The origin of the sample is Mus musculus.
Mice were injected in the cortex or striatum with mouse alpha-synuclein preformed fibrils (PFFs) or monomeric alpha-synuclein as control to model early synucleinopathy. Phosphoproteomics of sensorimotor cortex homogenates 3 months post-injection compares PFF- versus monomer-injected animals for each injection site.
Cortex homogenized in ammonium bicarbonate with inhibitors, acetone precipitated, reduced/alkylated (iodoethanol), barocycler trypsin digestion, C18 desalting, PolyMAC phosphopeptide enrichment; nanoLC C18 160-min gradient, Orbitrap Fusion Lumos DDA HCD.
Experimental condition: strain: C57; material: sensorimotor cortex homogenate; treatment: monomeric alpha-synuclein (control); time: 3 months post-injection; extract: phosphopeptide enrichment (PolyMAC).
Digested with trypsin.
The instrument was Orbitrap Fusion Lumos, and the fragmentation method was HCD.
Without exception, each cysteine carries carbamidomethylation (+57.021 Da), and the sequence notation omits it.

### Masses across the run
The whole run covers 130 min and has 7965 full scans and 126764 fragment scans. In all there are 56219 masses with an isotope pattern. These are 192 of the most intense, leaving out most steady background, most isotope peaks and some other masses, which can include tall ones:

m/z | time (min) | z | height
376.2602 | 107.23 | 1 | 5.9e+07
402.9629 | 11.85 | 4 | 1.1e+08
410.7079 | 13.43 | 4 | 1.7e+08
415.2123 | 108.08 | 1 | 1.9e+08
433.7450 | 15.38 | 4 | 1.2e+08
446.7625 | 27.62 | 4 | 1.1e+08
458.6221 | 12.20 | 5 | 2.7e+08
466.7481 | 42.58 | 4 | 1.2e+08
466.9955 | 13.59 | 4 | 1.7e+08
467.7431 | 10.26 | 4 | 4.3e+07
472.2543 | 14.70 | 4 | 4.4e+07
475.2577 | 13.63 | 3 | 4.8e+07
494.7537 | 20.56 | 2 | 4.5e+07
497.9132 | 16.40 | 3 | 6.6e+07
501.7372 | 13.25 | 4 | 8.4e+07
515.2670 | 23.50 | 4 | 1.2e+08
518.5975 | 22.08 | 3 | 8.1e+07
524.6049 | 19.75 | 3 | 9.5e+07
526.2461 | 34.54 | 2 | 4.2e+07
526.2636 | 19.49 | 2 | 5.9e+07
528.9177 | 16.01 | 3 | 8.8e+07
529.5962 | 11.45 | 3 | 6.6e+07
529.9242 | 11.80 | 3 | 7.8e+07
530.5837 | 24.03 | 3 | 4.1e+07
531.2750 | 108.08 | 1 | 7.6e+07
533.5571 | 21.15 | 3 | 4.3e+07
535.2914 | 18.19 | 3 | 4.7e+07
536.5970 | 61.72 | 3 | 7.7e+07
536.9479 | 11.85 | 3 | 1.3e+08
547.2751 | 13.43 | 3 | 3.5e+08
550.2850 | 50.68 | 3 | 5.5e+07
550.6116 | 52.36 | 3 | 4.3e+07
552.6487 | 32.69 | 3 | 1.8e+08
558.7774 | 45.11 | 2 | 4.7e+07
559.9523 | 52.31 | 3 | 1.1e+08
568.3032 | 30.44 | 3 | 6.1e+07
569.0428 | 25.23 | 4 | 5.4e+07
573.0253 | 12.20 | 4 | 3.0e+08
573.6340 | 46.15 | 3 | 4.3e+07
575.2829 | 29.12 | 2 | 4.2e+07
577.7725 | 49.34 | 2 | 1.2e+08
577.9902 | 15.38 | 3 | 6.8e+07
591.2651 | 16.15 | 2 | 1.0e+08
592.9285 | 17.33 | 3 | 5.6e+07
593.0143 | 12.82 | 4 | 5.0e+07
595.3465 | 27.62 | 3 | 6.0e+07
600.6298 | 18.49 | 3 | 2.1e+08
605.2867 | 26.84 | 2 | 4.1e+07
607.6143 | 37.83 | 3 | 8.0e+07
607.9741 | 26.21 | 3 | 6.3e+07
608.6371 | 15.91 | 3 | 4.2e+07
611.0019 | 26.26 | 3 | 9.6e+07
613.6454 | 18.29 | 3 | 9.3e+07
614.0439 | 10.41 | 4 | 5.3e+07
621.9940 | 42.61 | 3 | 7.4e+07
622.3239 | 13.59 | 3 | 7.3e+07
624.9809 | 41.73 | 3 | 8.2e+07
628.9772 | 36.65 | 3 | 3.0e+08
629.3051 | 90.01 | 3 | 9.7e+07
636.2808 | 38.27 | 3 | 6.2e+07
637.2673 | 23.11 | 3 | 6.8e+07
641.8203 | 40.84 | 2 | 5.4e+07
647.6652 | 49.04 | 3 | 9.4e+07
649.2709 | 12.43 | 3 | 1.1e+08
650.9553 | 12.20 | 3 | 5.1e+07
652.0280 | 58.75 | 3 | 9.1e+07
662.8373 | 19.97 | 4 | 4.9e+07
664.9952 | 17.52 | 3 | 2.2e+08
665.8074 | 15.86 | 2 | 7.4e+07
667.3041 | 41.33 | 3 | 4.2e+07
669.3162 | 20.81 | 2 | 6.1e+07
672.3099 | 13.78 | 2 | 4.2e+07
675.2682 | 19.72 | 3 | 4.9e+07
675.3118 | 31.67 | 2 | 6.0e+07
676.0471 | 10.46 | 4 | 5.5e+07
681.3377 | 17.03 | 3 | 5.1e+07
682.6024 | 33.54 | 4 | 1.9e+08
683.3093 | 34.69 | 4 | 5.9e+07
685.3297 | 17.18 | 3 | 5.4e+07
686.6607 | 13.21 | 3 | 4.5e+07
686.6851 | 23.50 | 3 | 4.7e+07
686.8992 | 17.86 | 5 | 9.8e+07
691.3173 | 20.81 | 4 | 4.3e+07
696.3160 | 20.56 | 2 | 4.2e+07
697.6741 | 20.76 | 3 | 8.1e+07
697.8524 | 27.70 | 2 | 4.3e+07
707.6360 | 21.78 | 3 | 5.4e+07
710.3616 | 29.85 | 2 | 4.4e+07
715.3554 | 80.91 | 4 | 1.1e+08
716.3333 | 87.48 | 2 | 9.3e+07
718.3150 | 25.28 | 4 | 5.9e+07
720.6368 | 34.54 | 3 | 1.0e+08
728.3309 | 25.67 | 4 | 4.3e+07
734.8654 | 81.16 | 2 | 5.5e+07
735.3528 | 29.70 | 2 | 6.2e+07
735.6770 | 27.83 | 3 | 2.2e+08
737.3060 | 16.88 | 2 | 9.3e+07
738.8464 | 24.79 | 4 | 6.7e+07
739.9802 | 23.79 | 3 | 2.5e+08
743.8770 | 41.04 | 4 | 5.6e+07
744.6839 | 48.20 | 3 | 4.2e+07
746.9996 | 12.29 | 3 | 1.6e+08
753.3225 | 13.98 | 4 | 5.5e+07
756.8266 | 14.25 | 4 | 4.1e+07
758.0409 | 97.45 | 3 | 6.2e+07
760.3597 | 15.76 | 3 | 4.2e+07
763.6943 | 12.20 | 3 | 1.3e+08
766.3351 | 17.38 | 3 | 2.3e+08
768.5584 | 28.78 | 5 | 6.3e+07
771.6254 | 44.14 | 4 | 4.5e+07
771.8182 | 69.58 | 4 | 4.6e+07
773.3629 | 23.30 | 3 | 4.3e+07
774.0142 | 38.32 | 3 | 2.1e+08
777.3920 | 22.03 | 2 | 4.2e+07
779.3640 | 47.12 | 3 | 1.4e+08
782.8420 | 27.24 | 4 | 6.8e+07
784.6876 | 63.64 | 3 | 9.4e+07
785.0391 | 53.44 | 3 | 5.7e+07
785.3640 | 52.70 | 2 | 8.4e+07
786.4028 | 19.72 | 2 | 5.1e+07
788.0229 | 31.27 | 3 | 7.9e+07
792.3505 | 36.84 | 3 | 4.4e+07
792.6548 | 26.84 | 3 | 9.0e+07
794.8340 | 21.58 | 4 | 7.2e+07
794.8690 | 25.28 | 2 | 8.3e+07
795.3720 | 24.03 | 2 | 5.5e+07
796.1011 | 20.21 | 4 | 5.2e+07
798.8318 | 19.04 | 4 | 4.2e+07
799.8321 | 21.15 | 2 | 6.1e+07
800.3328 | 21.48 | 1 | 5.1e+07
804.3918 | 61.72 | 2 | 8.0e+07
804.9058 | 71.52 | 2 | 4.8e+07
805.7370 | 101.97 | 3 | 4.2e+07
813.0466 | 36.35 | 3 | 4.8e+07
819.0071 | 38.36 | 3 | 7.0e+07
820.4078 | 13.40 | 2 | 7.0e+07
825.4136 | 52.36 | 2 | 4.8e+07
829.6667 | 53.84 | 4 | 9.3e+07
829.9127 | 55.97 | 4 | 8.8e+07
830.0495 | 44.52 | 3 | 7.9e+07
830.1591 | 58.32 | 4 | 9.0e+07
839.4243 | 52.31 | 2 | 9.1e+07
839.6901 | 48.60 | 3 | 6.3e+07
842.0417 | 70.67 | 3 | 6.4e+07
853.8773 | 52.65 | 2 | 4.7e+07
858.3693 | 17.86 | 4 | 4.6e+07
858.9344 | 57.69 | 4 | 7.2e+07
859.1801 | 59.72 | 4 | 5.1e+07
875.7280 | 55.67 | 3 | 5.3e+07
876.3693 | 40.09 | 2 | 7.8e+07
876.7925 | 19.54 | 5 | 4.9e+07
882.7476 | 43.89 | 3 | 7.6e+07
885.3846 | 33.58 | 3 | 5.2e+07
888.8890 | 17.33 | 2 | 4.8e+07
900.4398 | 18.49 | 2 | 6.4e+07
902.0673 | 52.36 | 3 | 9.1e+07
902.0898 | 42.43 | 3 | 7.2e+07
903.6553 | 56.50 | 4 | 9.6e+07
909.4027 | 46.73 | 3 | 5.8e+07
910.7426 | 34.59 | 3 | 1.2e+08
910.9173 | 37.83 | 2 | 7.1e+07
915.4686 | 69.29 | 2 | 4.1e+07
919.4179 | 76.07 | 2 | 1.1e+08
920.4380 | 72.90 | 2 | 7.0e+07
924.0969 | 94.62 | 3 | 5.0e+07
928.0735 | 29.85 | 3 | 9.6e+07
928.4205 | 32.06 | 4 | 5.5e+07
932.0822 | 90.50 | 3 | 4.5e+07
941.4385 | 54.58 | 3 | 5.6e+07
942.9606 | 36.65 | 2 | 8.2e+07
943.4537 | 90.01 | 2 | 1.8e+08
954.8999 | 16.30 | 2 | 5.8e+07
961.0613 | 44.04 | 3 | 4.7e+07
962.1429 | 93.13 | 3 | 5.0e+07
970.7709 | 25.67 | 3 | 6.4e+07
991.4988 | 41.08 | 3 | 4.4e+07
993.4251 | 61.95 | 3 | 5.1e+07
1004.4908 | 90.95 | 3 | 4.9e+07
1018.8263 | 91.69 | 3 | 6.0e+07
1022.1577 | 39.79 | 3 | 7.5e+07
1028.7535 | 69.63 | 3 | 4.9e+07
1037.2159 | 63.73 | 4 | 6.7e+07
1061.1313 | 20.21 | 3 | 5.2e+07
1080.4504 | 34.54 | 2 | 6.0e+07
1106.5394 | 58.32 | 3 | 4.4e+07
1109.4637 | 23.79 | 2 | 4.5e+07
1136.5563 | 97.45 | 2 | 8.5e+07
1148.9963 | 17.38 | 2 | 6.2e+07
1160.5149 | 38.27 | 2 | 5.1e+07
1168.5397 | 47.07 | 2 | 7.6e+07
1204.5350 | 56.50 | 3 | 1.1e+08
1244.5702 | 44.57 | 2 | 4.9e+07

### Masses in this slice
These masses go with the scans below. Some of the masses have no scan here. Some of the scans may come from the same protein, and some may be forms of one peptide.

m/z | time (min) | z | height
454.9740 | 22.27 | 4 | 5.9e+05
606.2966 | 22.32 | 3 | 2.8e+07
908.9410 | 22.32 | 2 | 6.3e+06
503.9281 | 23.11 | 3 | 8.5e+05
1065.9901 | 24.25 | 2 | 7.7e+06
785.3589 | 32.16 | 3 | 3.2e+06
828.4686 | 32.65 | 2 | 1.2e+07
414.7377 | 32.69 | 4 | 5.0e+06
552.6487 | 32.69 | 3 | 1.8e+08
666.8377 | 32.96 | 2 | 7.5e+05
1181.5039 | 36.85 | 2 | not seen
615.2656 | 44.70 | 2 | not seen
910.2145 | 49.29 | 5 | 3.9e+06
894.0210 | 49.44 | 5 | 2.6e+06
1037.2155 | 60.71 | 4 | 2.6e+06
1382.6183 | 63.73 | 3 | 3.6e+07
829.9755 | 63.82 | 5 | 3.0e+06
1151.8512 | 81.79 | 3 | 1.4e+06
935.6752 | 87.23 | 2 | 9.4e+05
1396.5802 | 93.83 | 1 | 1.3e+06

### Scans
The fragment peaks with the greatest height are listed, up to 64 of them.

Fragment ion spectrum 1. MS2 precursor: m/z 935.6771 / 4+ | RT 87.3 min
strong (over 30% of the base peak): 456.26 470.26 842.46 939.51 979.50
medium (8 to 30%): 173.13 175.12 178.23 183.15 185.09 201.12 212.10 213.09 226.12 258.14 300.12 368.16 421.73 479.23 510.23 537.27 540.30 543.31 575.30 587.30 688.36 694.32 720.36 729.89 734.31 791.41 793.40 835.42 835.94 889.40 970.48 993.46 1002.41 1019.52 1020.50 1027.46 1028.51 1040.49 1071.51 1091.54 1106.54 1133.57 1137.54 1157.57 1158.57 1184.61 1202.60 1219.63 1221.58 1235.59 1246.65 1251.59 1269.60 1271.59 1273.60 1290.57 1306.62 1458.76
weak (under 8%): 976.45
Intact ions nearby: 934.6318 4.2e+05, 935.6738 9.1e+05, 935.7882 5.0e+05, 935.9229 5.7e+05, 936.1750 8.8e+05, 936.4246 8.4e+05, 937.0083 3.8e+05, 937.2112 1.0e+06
Assignment: GHDLSPLASDILTNTSGSM[Oxidation]DEGDDY[Phospho]LPPTTPAVEK
Assignment confidence: 0.35
Lower-ranked matches: GHDLSPLASDILTNTS[Phospho]GSM[Oxidation]DEGDDYLPPTTPAVEK, probability 0.20; GHDLSPLASDILTNTSGS[Phospho]M[Oxidation]DEGDDYLPPTTPAVEK, probability 0.15; GHDLSPLASDILTNT[Phospho]SGSM[Oxidation]DEGDDYLPPTTPAVEK, probability 0.15
Protein: Microtubule-associated protein 2 (Map2, P20357)
What each peak is (first sequence):
212.10 → b4 2+
258.14 → y2-H2O
421.73 → y8 2+
470.26 → y9 2+
510.23 → b5
543.31 → y5
720.36 → b7
791.41 → b8
842.46 → y8
939.51 → y9
993.46 → b10
1106.54 → b11
1219.63 → b12

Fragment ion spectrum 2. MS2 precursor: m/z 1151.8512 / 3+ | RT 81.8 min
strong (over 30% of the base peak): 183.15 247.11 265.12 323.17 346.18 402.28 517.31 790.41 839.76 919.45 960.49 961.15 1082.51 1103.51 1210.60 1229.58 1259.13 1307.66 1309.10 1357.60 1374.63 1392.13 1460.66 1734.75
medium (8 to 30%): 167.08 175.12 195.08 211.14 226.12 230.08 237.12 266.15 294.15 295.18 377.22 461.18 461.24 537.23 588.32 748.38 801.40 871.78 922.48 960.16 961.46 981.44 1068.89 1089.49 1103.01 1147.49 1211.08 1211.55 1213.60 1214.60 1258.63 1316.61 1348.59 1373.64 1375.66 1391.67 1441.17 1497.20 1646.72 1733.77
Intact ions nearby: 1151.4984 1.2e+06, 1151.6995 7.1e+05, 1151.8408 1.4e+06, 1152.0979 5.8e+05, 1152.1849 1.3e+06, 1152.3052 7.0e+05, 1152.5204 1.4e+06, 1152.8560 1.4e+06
Assignment: YTVPLPS[Phospho]PVQDSENLSGESGSFYEGTDDKVR
Assignment confidence: 0.50
Lower-ranked matches: YTVPLPSPVQDS[Phospho]ENLSGESGSFYEGTDDKVR, probability 0.25; YTVPLPSPVQDSENLS[Phospho]GESGSFYEGTDDKVR, probability 0.10
Protein: Microtubule-associated protein 2 (Map2, P20357)
What each peak is (first sequence):
175.12 → y1
237.12 → a2
247.11 → b2-H2O
265.12 → b2
346.18 → b3-H2O
402.28 → y3
461.18 → int PS[Phospho]PV
461.24 → b4
517.31 → y4
790.41 → y7
919.45 → y8
1082.51 → y9
1229.58 → y10
1316.61 → y11
1373.64 → y12
1374.63 → y12 isotope
1460.66 → y13
1646.72 → y15
1733.77 → y16

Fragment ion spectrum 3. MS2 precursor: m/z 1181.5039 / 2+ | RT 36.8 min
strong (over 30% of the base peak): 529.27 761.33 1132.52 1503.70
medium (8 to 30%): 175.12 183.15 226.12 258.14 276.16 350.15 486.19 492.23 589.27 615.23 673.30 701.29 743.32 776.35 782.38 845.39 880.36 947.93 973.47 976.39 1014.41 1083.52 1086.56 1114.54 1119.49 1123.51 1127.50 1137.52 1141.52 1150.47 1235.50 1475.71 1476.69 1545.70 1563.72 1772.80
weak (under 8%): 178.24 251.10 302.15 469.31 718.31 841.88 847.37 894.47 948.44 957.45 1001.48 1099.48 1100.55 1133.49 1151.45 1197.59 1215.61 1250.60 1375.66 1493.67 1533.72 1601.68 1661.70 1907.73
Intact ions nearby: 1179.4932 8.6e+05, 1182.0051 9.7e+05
Assignment: SYTPDHPSELPEEPSS[Phospho]PQER
Assignment confidence: 0.85
Lower-ranked matches: SYTPDHPSELPEEPS[Phospho]SPQER, probability 0.05
Protein: Microtubule-associated protein 2 (Map2, P20357)
What each peak is (first sequence):
175.12 → y1
251.10 → b2
350.15 → int PDH
529.27 → y4
673.30 → a6
701.29 → b6
782.38 → y7-H3PO4
880.36 → y7
1014.41 → b9
1127.50 → b10
1132.52 → parent-H3PO4 2+
1137.52 → y10-H3PO4
1235.50 → y10
1250.60 → y11-H3PO4
1563.72 → y14-H3PO4
1661.70 → y14

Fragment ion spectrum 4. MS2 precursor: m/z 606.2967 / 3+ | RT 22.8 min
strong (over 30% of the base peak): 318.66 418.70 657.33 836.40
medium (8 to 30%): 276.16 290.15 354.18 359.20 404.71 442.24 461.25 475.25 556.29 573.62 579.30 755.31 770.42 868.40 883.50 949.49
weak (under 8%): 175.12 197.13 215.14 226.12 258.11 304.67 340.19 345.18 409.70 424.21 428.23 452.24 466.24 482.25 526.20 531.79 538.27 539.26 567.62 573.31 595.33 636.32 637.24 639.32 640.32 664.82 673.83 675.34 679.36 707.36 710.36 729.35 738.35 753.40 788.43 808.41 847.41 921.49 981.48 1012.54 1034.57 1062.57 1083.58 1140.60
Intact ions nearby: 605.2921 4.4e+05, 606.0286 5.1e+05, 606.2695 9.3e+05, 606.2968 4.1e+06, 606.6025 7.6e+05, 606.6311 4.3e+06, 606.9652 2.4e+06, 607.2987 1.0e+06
Assignment: ARVDHGAEIITQS[Phospho]PSR
Assignment confidence: 0.98
Lower-ranked matches: none
Protein: Microtubule-associated protein 2 (Map2, P20357)
What each peak is:
175.12 → y1
197.13 → int IT-H2O
215.14 → int IT
258.11 → int GAE
290.15 → b5 2+
318.66 → b6 2+
345.18 → b7-H2O 2+
354.18 → b7 2+
359.20 → y3
409.70 → b8-H2O 2+
418.70 → b8 2+
428.23 → y4-H3PO4
442.24 → b4
466.24 → b9-H2O 2+
475.25 → b9 2+
526.20 → y4
531.79 → b10 2+
556.29 → y5-H3PO4
573.31 → b11-H2O 2+
579.30 → b5
636.32 → b6
637.24 → y5-NH3
657.33 → y6-H3PO4
707.36 → b7
755.31 → y6
770.42 → y7-H3PO4
808.41 → a8
836.40 → b8
868.40 → y7
883.50 → y8-H3PO4
921.49 → a9
949.49 → b9
981.48 → y8
1012.54 → y9-H3PO4
1034.57 → a10
1062.57 → b10
1083.58 → y10-H3PO4
1140.60 → y11-H3PO4

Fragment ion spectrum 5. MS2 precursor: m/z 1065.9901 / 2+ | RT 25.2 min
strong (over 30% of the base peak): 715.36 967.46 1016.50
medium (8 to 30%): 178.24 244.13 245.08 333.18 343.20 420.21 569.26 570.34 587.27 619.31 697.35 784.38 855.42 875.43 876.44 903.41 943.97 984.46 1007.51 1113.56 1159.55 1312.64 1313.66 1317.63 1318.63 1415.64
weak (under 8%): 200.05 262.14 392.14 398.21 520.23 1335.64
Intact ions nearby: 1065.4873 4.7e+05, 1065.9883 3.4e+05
Assignment: VKDEFTAEKEAS[Phospho]PPTSADK picked at isotope +1
Assignment confidence: 0.90
Lower-ranked matches: none
Protein: Microtubule-associated protein 2 (Map2, P20357)
What each peak is:
244.13 → y2-H2O
245.08 → int DE
262.14 → y2
333.18 → y3
343.20 → b3
392.14 → int DEF
420.21 → y4
619.31 → b5
697.35 → y7-H2O
715.36 → y7
784.38 → y8-H3PO4
855.42 → y9-H3PO4
903.41 → b8-NH3
984.46 → y10-H3PO4
1016.50 → parent-H3PO4 2+
1159.55 → b10-H2O
1312.64 → y13-H3PO4
1317.63 → b12-H3PO4
1318.63 → b12-H3PO4 isotope
1415.64 → b12

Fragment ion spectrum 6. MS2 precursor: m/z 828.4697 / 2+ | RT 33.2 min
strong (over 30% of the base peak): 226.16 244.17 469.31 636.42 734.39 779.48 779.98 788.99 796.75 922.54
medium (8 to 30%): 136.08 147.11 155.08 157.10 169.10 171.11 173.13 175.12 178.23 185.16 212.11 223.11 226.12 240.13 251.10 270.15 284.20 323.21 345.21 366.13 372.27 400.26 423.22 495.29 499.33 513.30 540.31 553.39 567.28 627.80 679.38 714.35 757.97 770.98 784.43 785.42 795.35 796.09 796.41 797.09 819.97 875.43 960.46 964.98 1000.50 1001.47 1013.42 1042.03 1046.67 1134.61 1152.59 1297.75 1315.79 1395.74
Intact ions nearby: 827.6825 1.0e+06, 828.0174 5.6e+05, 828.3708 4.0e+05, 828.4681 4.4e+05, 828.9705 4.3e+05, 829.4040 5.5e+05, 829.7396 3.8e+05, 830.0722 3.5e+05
Assignment: VAIIRT[Phospho]PPKSPATPK
Assignment confidence: 0.98
Lower-ranked matches: none
Protein: Microtubule-associated protein 2 (Map2, P20357)
What each peak is:
147.11 → y1
171.11 → b2
226.16 → y2-H2O
244.17 → y2
270.15 → int PAT
284.20 → b3
323.21 → int PPK
345.21 → y3
495.29 → y5-H2O
513.30 → y5
553.39 → b5
636.42 → b6-H3PO4
734.39 → b6
779.48 → parent-H3PO4 2+
779.98 → parent-H3PO4 2+ isotope
922.54 → y9
1395.74 → b13-NH3

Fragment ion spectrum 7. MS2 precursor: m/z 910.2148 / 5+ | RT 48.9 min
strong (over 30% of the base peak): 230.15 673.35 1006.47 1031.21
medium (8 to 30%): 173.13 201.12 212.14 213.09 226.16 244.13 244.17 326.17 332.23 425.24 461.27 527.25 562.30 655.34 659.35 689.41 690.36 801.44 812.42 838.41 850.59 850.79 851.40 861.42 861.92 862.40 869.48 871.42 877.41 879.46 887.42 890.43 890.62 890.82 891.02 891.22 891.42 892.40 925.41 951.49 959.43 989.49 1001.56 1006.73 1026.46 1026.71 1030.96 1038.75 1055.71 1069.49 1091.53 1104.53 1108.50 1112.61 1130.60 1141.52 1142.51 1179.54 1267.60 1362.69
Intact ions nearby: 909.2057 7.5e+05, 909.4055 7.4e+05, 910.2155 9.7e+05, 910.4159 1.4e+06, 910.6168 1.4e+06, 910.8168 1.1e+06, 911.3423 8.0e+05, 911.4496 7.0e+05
Assignment: VTKPDLVHQEAVDKEES[Phospho]YESSGEHES[Phospho]LTMESLKPDEGKK picked at isotope +1
Assignment confidence: 0.05
Lower-ranked matches: VTKPDLVHQEAVDKEES[Phospho]YES[Phospho]SGEHESLTMESLKPDEGKK picked at isotope +1, probability 0.05; VTKPDLVHQEAVDKEESYES[Phospho]SGEHES[Phospho]LTMESLKPDEGKK picked at isotope +1, probability 0.05; VTKPDLVHQEAVDKEES[Phospho]YESS[Phospho]GEHESLTMESLKPDEGKK picked at isotope +1, probability 0.05
Protein: Microtubule-associated protein 2 (Map2, P20357), if the peptide is right
What each peak is (first sequence):
173.13 → a2
201.12 → b2
326.17 → int PDL
332.23 → y3
425.24 → int PDLV
461.27 → y4
527.25 → int PDEGK
562.30 → int PDLVH
655.34 → y6-H2O
659.35 → b12 2+
673.35 → y6
801.44 → y7
877.41 → y15-H2O 2+
1001.56 → y9
1112.61 → y10-H2O
1130.60 → y10
1362.69 → y12

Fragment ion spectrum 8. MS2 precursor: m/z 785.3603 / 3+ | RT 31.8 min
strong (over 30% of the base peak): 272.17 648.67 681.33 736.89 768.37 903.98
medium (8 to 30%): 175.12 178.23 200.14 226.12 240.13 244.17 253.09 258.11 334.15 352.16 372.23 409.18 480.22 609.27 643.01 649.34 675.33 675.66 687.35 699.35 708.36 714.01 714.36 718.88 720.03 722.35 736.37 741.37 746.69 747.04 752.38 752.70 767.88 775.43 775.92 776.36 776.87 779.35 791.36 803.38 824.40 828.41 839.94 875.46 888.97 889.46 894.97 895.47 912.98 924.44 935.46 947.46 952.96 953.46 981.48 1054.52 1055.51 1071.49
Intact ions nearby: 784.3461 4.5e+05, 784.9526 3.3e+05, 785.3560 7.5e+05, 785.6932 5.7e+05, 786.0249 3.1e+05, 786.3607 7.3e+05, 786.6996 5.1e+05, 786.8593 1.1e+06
Assignment: VDHGAEIITQS[Phospho]PSRSS[Phospho]VASPR
Assignment confidence: 0.10
Lower-ranked matches: VDHGAEIITQS[Phospho]PSRS[Phospho]SVASPR, probability 0.10; VDHGAEIITQS[Phospho]PSRSSVAS[Phospho]PR, probability 0.10; VDHGAEIITQS[Phospho]PS[Phospho]RSSVASPR, probability 0.10
Protein: Microtubule-associated protein 2 (Map2, P20357), if the peptide is right
What each peak is (first sequence):
175.12 → y1
258.11 → int GAE
272.17 → y2
334.15 → b3-H2O
352.16 → b3
409.18 → b4
480.22 → b5
609.27 → b6
722.35 → b7
752.70 → parent-H3PO4 3+
767.88 → y14-H3PO4 2+
768.37 → y14-H3PO4 2+ isotope
779.35 → parent-H2O 3+
952.96 → y18-H3PO4 2+
953.46 → y18-H3PO4 2+ isotope

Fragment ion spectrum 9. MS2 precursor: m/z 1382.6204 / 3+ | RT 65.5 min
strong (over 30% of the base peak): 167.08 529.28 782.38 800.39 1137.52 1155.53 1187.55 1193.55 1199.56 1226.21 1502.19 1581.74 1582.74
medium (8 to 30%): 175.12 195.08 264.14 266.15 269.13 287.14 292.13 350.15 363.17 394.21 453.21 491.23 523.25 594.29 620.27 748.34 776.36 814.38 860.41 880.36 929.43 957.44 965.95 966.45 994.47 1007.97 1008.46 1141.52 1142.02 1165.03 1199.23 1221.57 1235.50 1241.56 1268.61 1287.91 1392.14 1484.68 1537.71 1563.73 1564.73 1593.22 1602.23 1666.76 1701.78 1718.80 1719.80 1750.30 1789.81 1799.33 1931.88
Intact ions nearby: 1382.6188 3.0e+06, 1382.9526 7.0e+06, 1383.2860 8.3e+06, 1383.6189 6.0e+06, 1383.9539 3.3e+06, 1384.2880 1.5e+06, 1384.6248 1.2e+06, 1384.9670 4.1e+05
Assignment: ASQPS[Phospho]PPAQEAGYSTLAQSYTPDHPSELPEEPSSPQER
Assignment confidence: 0.30
Lower-ranked matches: ASQPSPPAQEAGYS[Phospho]TLAQSYTPDHPSELPEEPSSPQER, probability 0.20; ASQPSPPAQEAGYST[Phospho]LAQSYTPDHPSELPEEPSSPQER, probability 0.15; ASQPSPPAQEAGY[Phospho]STLAQSYTPDHPSELPEEPSSPQER, probability 0.10
Protein: Microtubule-associated protein 2 (Map2, P20357), if the peptide is right
What each peak is (first sequence):
175.12 → y1
266.15 → int PPA
269.13 → b3-H2O
287.14 → b3
292.13 → int AGY
350.15 → int PDH
394.21 → int PPAQ
453.21 → b5-H3PO4
523.25 → int PPAQE
529.28 → y4
594.29 → int PPAQEA
782.38 → y7-H2O
800.39 → y7
929.43 → y8
957.44 → y17-NH3 2+
965.95 → y17 2+
966.45 → y17 2+ isotope
1007.97 → y18-NH3 2+
1008.46 → y18-NH3 2+ isotope
1137.52 → y10-H2O
1141.52 → y20 2+
1142.02 → y20 2+ isotope
1155.53 → y10
1268.61 → y11
1484.68 → y13
1563.73 → y14-H2O
1564.73 → y14-NH3
1581.74 → y14
1582.74 → y14 isotope
1593.22 → y29-NH3 2+
1701.78 → y15-NH3
1718.80 → y15
1719.80 → y15 isotope
1789.81 → y33-NH3 2+

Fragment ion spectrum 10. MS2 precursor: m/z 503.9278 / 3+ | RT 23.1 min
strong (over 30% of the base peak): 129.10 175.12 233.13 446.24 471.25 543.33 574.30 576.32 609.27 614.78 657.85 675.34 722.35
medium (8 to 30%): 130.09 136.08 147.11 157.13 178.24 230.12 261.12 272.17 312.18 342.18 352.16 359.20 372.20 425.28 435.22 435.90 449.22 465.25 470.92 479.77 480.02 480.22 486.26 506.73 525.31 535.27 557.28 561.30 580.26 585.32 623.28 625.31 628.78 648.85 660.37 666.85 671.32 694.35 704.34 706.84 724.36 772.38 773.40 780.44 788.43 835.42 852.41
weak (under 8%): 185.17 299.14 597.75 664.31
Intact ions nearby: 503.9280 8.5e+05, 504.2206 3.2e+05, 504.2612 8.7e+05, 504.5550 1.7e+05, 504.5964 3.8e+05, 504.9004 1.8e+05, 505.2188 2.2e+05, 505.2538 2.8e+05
Assignment: VDHGAEIITQSPSR
Assignment confidence: 0.99
Lower-ranked matches: none
Protein: Microtubule-associated protein 2 (Map2, P20357)
What each peak is:
175.12 → y1
342.18 → y3-NH3
352.16 → b3
359.20 → y3
446.24 → y4
480.22 → b5
557.28 → y5-NH3
574.30 → y5
609.27 → b6
675.34 → y6
694.35 → a7
704.34 → b7-H2O
722.35 → b7
788.43 → y7
835.42 → b8

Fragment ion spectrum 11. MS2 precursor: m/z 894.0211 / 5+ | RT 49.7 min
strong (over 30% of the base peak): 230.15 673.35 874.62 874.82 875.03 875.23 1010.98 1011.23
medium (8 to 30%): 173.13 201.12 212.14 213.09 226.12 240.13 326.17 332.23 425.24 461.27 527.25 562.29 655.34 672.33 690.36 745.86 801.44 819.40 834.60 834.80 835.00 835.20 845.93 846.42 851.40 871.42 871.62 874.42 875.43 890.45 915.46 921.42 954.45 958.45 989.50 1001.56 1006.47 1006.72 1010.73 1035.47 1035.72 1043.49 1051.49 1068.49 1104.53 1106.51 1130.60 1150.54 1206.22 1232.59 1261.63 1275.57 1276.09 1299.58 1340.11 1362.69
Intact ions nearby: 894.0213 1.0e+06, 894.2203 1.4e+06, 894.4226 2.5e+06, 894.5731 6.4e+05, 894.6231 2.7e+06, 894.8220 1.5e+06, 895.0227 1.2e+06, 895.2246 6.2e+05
Assignment: VTKPDLVHQEAVDKEESYES[Phospho]SGEHESLTMESLKPDEGKK
Assignment confidence: 0.50
Lower-ranked matches: VTKPDLVHQEAVDKEESYESS[Phospho]GEHESLTMESLKPDEGKK, probability 0.20; VTKPDLVHQEAVDKEES[Phospho]YESSGEHESLTMESLKPDEGKK, probability 0.10; VTKPDLVHQEAVDKEESYESSGEHES[Phospho]LTMESLKPDEGKK, probability 0.05
Protein: Microtubule-associated protein 2 (Map2, P20357)
What each peak is (first sequence):
173.13 → a2
201.12 → b2
326.17 → int PDL
332.23 → y3
425.24 → int PDLV
461.27 → y4
527.25 → int PDEGK
562.29 → int PDLVH
655.34 → y6-H2O
672.33 → y18 3+
673.35 → y6
690.36 → int PDLVHQ
801.44 → y7
846.42 → y15 2+
874.42 → parent-H3PO4 5+
874.62 → parent-H3PO4 5+ isotope
874.82 → parent-H3PO4 5+ 2nd isotope
875.03 → parent-H3PO4 5+ 3rd isotope
1001.56 → y9
1035.47 → b27 3+
1051.49 → y19 2+
1130.60 → y10
1150.54 → y21-H3PO4 2+
1261.63 → y11
1275.57 → y23-H3PO4 2+
1340.11 → y24-H3PO4 2+
1362.69 → y12

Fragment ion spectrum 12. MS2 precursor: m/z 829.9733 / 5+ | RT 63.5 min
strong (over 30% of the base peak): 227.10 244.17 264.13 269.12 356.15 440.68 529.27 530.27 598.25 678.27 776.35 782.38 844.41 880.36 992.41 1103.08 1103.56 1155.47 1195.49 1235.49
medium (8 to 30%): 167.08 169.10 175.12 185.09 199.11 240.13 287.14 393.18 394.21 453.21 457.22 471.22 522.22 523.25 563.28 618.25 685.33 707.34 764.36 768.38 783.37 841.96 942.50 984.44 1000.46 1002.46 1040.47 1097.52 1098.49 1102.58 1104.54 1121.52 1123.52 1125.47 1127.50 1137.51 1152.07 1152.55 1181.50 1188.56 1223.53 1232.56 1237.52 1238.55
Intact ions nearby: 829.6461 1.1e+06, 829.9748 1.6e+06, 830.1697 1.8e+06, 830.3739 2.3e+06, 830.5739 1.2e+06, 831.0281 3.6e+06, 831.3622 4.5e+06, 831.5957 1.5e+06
Against scan 3, the neutral mass is about 1783.84 Da heavier. Recurring here: scan 3's y1, y4, y7 and y10.
Assignment: ASQPSPPAQEAGYSTLAQSYTPDHPSELPEEPSS[Phospho]PQER
Assignment confidence: 0.70
Lower-ranked matches: ASQPSPPAQEAGYSTLAQSYTPDHPSELPEEPS[Phospho]SPQER, probability 0.20
Protein: Microtubule-associated protein 2 (Map2, P20357)
What each peak is (first sequence):
175.12 → y1
269.12 → b3-H2O
287.14 → b3
356.15 → int PEE
394.21 → int PPAQ
440.68 → y7 2+
453.21 → b5-H2O
471.22 → b5
529.27 → y4
618.25 → y10 2+
685.33 → y6-H3PO4
782.38 → y7-H3PO4
880.36 → y7
1040.47 → y9-H3PO4
1121.52 → b12
1181.50 → y20 2+
1235.49 → y10

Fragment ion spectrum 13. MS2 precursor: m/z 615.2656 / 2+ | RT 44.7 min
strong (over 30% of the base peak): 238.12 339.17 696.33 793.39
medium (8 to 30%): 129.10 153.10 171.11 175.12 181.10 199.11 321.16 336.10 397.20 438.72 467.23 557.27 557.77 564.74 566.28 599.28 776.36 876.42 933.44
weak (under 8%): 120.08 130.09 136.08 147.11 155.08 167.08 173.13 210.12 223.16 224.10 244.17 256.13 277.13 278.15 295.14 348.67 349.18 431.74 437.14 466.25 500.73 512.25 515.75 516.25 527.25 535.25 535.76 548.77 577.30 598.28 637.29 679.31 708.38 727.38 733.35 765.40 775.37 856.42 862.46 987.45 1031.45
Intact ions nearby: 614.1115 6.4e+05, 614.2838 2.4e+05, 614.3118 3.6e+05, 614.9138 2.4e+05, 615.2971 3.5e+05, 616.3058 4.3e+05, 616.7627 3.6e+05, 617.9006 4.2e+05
Assignment: TPGT[Phospho]PPSYSSR
Assignment confidence: 0.99
Lower-ranked matches: none
Protein: Microtubule-associated protein 2 (Map2, P20357)
What each peak is:
136.08 → imm. Y
155.08 → int PG
171.11 → a2
175.12 → y1
181.10 → b2-H2O
199.11 → b2
238.12 → b3-H2O
256.13 → b3
336.10 → int PGT[Phospho]
339.17 → b4-H3PO4
348.67 → y6 2+
349.18 → y3
397.20 → y7 2+
437.14 → b4
438.72 → y8-H3PO4 2+
467.23 → y9-H3PO4 2+
512.25 → y4
515.75 → y10-H3PO4 2+
516.25 → y10-H3PO4 2+ isotope
564.74 → y10 2+
566.28 → parent-H3PO4 2+
599.28 → y5
696.33 → y6
775.37 → y7-H2O
776.36 → y7-NH3
793.39 → y7
876.42 → y8-H3PO4
933.44 → y9-H3PO4

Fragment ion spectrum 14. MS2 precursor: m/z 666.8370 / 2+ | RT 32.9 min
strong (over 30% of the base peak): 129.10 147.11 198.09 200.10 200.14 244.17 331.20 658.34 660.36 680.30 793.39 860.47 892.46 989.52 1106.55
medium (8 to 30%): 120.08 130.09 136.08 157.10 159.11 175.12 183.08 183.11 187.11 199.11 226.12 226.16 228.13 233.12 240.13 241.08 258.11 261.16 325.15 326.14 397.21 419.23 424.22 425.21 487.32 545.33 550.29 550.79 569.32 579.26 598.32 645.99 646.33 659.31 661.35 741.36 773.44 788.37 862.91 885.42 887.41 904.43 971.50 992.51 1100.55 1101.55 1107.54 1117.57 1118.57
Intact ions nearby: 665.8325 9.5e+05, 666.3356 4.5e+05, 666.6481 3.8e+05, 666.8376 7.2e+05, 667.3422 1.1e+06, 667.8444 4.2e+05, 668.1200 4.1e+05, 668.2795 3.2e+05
Assignment: GSAQESLDTISPK
Assignment confidence: 0.99
Lower-ranked matches: none
Protein: Microtubule-associated protein 2 (Map2, P20357)
What each peak is:
129.10 → y1-H2O
130.09 → y1-NH3
147.11 → y1
198.09 → b3-H2O
226.16 → y2-H2O
244.17 → y2
331.20 → y3
545.33 → y5
550.29 → y10-H2O 2+
550.79 → y10-H2O 2+ isotope
660.36 → y6
773.44 → y7
860.47 → y8
971.50 → y9-H2O
989.52 → y9
1100.55 → y10-NH3
1101.55 → y10-NH3 isotope
1117.57 → y10
Apparently also in the isolation window: QVDVVITCTGNK, charge 2, m/z 667.34; its peaks: b2 228.13, y2 261.16, y4 419.23, y5 579.26, y6 680.30, y7 793.39, y8 892.46, y10 1106.55

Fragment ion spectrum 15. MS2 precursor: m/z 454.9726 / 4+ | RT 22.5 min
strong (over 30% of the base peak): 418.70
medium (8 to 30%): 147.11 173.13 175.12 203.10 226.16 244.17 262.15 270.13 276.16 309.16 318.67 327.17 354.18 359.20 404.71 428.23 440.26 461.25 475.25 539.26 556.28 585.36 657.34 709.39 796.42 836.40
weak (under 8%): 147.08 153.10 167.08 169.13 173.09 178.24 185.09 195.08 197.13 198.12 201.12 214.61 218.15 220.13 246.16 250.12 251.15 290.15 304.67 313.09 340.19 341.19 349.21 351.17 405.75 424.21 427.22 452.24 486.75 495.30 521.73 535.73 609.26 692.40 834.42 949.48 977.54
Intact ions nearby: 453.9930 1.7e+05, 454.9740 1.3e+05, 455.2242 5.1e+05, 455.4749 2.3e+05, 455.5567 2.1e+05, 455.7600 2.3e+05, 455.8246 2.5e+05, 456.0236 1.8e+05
The same neutral mass as scan 4, in a different charge state and at about the same time. The peaks in common include that scan's b6 2+, b7 2+, b8, b8 2+, b9, b9 2+, y1 and y3.
Assignment: ARVDHGAEIITQS[Phospho]PSR
Assignment confidence: 0.98
Lower-ranked matches: none
Protein: Microtubule-associated protein 2 (Map2, P20357)
What each peak is:
167.08 → int PS-H2O
175.12 → y1
185.09 → int PS
214.61 → y4-H3PO4 2+
262.15 → y2
290.15 → b5 2+
318.67 → b6 2+
354.18 → b7 2+
359.20 → y3
418.70 → b8 2+
428.23 → y4-H3PO4
475.25 → b9 2+
556.28 → y5-H3PO4
657.34 → y6-H3PO4
836.40 → b8
949.48 → b9

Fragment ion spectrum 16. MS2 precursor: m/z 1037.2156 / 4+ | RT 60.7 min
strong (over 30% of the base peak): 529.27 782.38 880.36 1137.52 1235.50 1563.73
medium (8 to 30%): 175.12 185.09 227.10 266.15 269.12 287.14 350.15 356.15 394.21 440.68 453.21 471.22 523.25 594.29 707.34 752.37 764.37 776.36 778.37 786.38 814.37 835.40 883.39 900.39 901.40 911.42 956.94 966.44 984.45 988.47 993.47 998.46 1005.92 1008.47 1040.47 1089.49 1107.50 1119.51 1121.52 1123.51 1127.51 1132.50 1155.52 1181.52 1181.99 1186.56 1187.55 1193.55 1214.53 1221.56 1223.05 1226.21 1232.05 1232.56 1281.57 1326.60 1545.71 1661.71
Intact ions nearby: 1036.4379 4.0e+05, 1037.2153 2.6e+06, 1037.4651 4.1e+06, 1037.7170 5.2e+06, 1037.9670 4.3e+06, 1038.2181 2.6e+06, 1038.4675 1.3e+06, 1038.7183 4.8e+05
Compared with scan 3, this peptide measures about 1783.84 Da heavier. The peaks in common include scan 3's y1, y4, y7, y10 and y14.
Assignment: ASQPSPPAQEAGYSTLAQSYTPDHPSELPEEPSS[Phospho]PQER
Assignment confidence: 0.70
Lower-ranked matches: ASQPSPPAQEAGYSTLAQSYTPDHPSELPEEPS[Phospho]SPQER, probability 0.20
Protein: Microtubule-associated protein 2 (Map2, P20357)
What each peak is (first sequence):
175.12 → y1
185.09 → int PS
227.10 → int PE
266.15 → int PPA
269.12 → b3-H2O
287.14 → b3
350.15 → int PDH
356.15 → int PEE
394.21 → int PPAQ
440.68 → y7 2+
453.21 → b5-H2O
471.22 → b5
523.25 → int PPAQE
529.27 → y4
594.29 → int PPAQEA
782.38 → y7-H3PO4
880.36 → y7
911.42 → y8-H3PO4
956.94 → y17-H3PO4 2+
993.47 → b10
1005.92 → y17 2+
1040.47 → y9-H3PO4
1121.52 → b12
1132.50 → y20-H3PO4 2+
1232.05 → y22-H3PO4 2+
1232.56 → y22-H3PO4 2+ isotope
1235.50 → y10
1326.60 → b26-NH3 2+
1563.73 → y14-H3PO4
1661.71 → y14

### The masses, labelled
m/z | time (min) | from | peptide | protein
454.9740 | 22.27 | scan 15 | ARVDHGAEIITQS[Phospho]PSR | Map2
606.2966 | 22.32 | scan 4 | ARVDHGAEIITQS[Phospho]PSR | Map2
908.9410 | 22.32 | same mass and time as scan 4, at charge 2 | ARVDHGAEIITQS[Phospho]PSR | Map2
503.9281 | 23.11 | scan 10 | VDHGAEIITQSPSR | Map2
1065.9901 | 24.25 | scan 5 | VKDEFTAEKEAS[Phospho]PPTSADK picked at isotope +1 | Map2
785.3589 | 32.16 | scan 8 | VDHGAEIITQS[Phospho]PSRSS[Phospho]VASPR (only a guess) | Map2, if the peptide is right
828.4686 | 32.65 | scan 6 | VAIIRT[Phospho]PPKSPATPK | Map2
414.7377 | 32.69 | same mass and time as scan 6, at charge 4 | VAIIRT[Phospho]PPKSPATPK | Map2
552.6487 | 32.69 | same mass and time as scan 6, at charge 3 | VAIIRT[Phospho]PPKSPATPK | Map2
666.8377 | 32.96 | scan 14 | GSAQESLDTISPK | Map2
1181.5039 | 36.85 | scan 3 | SYTPDHPSELPEEPSS[Phospho]PQER (site uncertain) | Map2
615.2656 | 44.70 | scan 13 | TPGT[Phospho]PPSYSSR | Map2
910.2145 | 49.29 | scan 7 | VTKPDLVHQEAVDKEES[Phospho]YESSGEHES[Phospho]LTMESLKPDEGKK picked at isotope +1 (only a guess) | Map2, if the peptide is right
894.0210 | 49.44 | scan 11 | VTKPDLVHQEAVDKEESYES[Phospho]SGEHESLTMESLKPDEGKK (site uncertain) | Map2
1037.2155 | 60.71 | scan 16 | ASQPSPPAQEAGYSTLAQSYTPDHPSELPEEPSS[Phospho]PQER (site uncertain) | Map2
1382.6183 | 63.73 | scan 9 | ASQPS[Phospho]PPAQEAGYSTLAQSYTPDHPSELPEEPSSPQER (only a guess) | Map2, if the peptide is right
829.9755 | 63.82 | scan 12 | ASQPSPPAQEAGYSTLAQSYTPDHPSELPEEPSS[Phospho]PQER (site uncertain) | Map2
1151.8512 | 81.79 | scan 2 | YTVPLPS[Phospho]PVQDSENLSGESGSFYEGTDDKVR (site uncertain) | Map2
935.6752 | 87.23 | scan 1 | GHDLSPLASDILTNTSGSM[Oxidation]DEGDDY[Phospho]LPPTTPAVEK (site uncertain) | Map2
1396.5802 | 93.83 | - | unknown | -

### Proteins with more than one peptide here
- Scans 1, 2, 3, 4, 5, 6, 10, 11, 12, 13, 14, 15 and 16: 11 peptides of Microtubule-associated protein 2 (Map2, P20357). These scans cover residues 598-610, 622-659, 722-756, 877-907, 927-945, 1120-1158, 1606-1616, 1645-1659 and 1771-1786 of its 1828 residues. Scans 7, 8 and 9 may belong here too.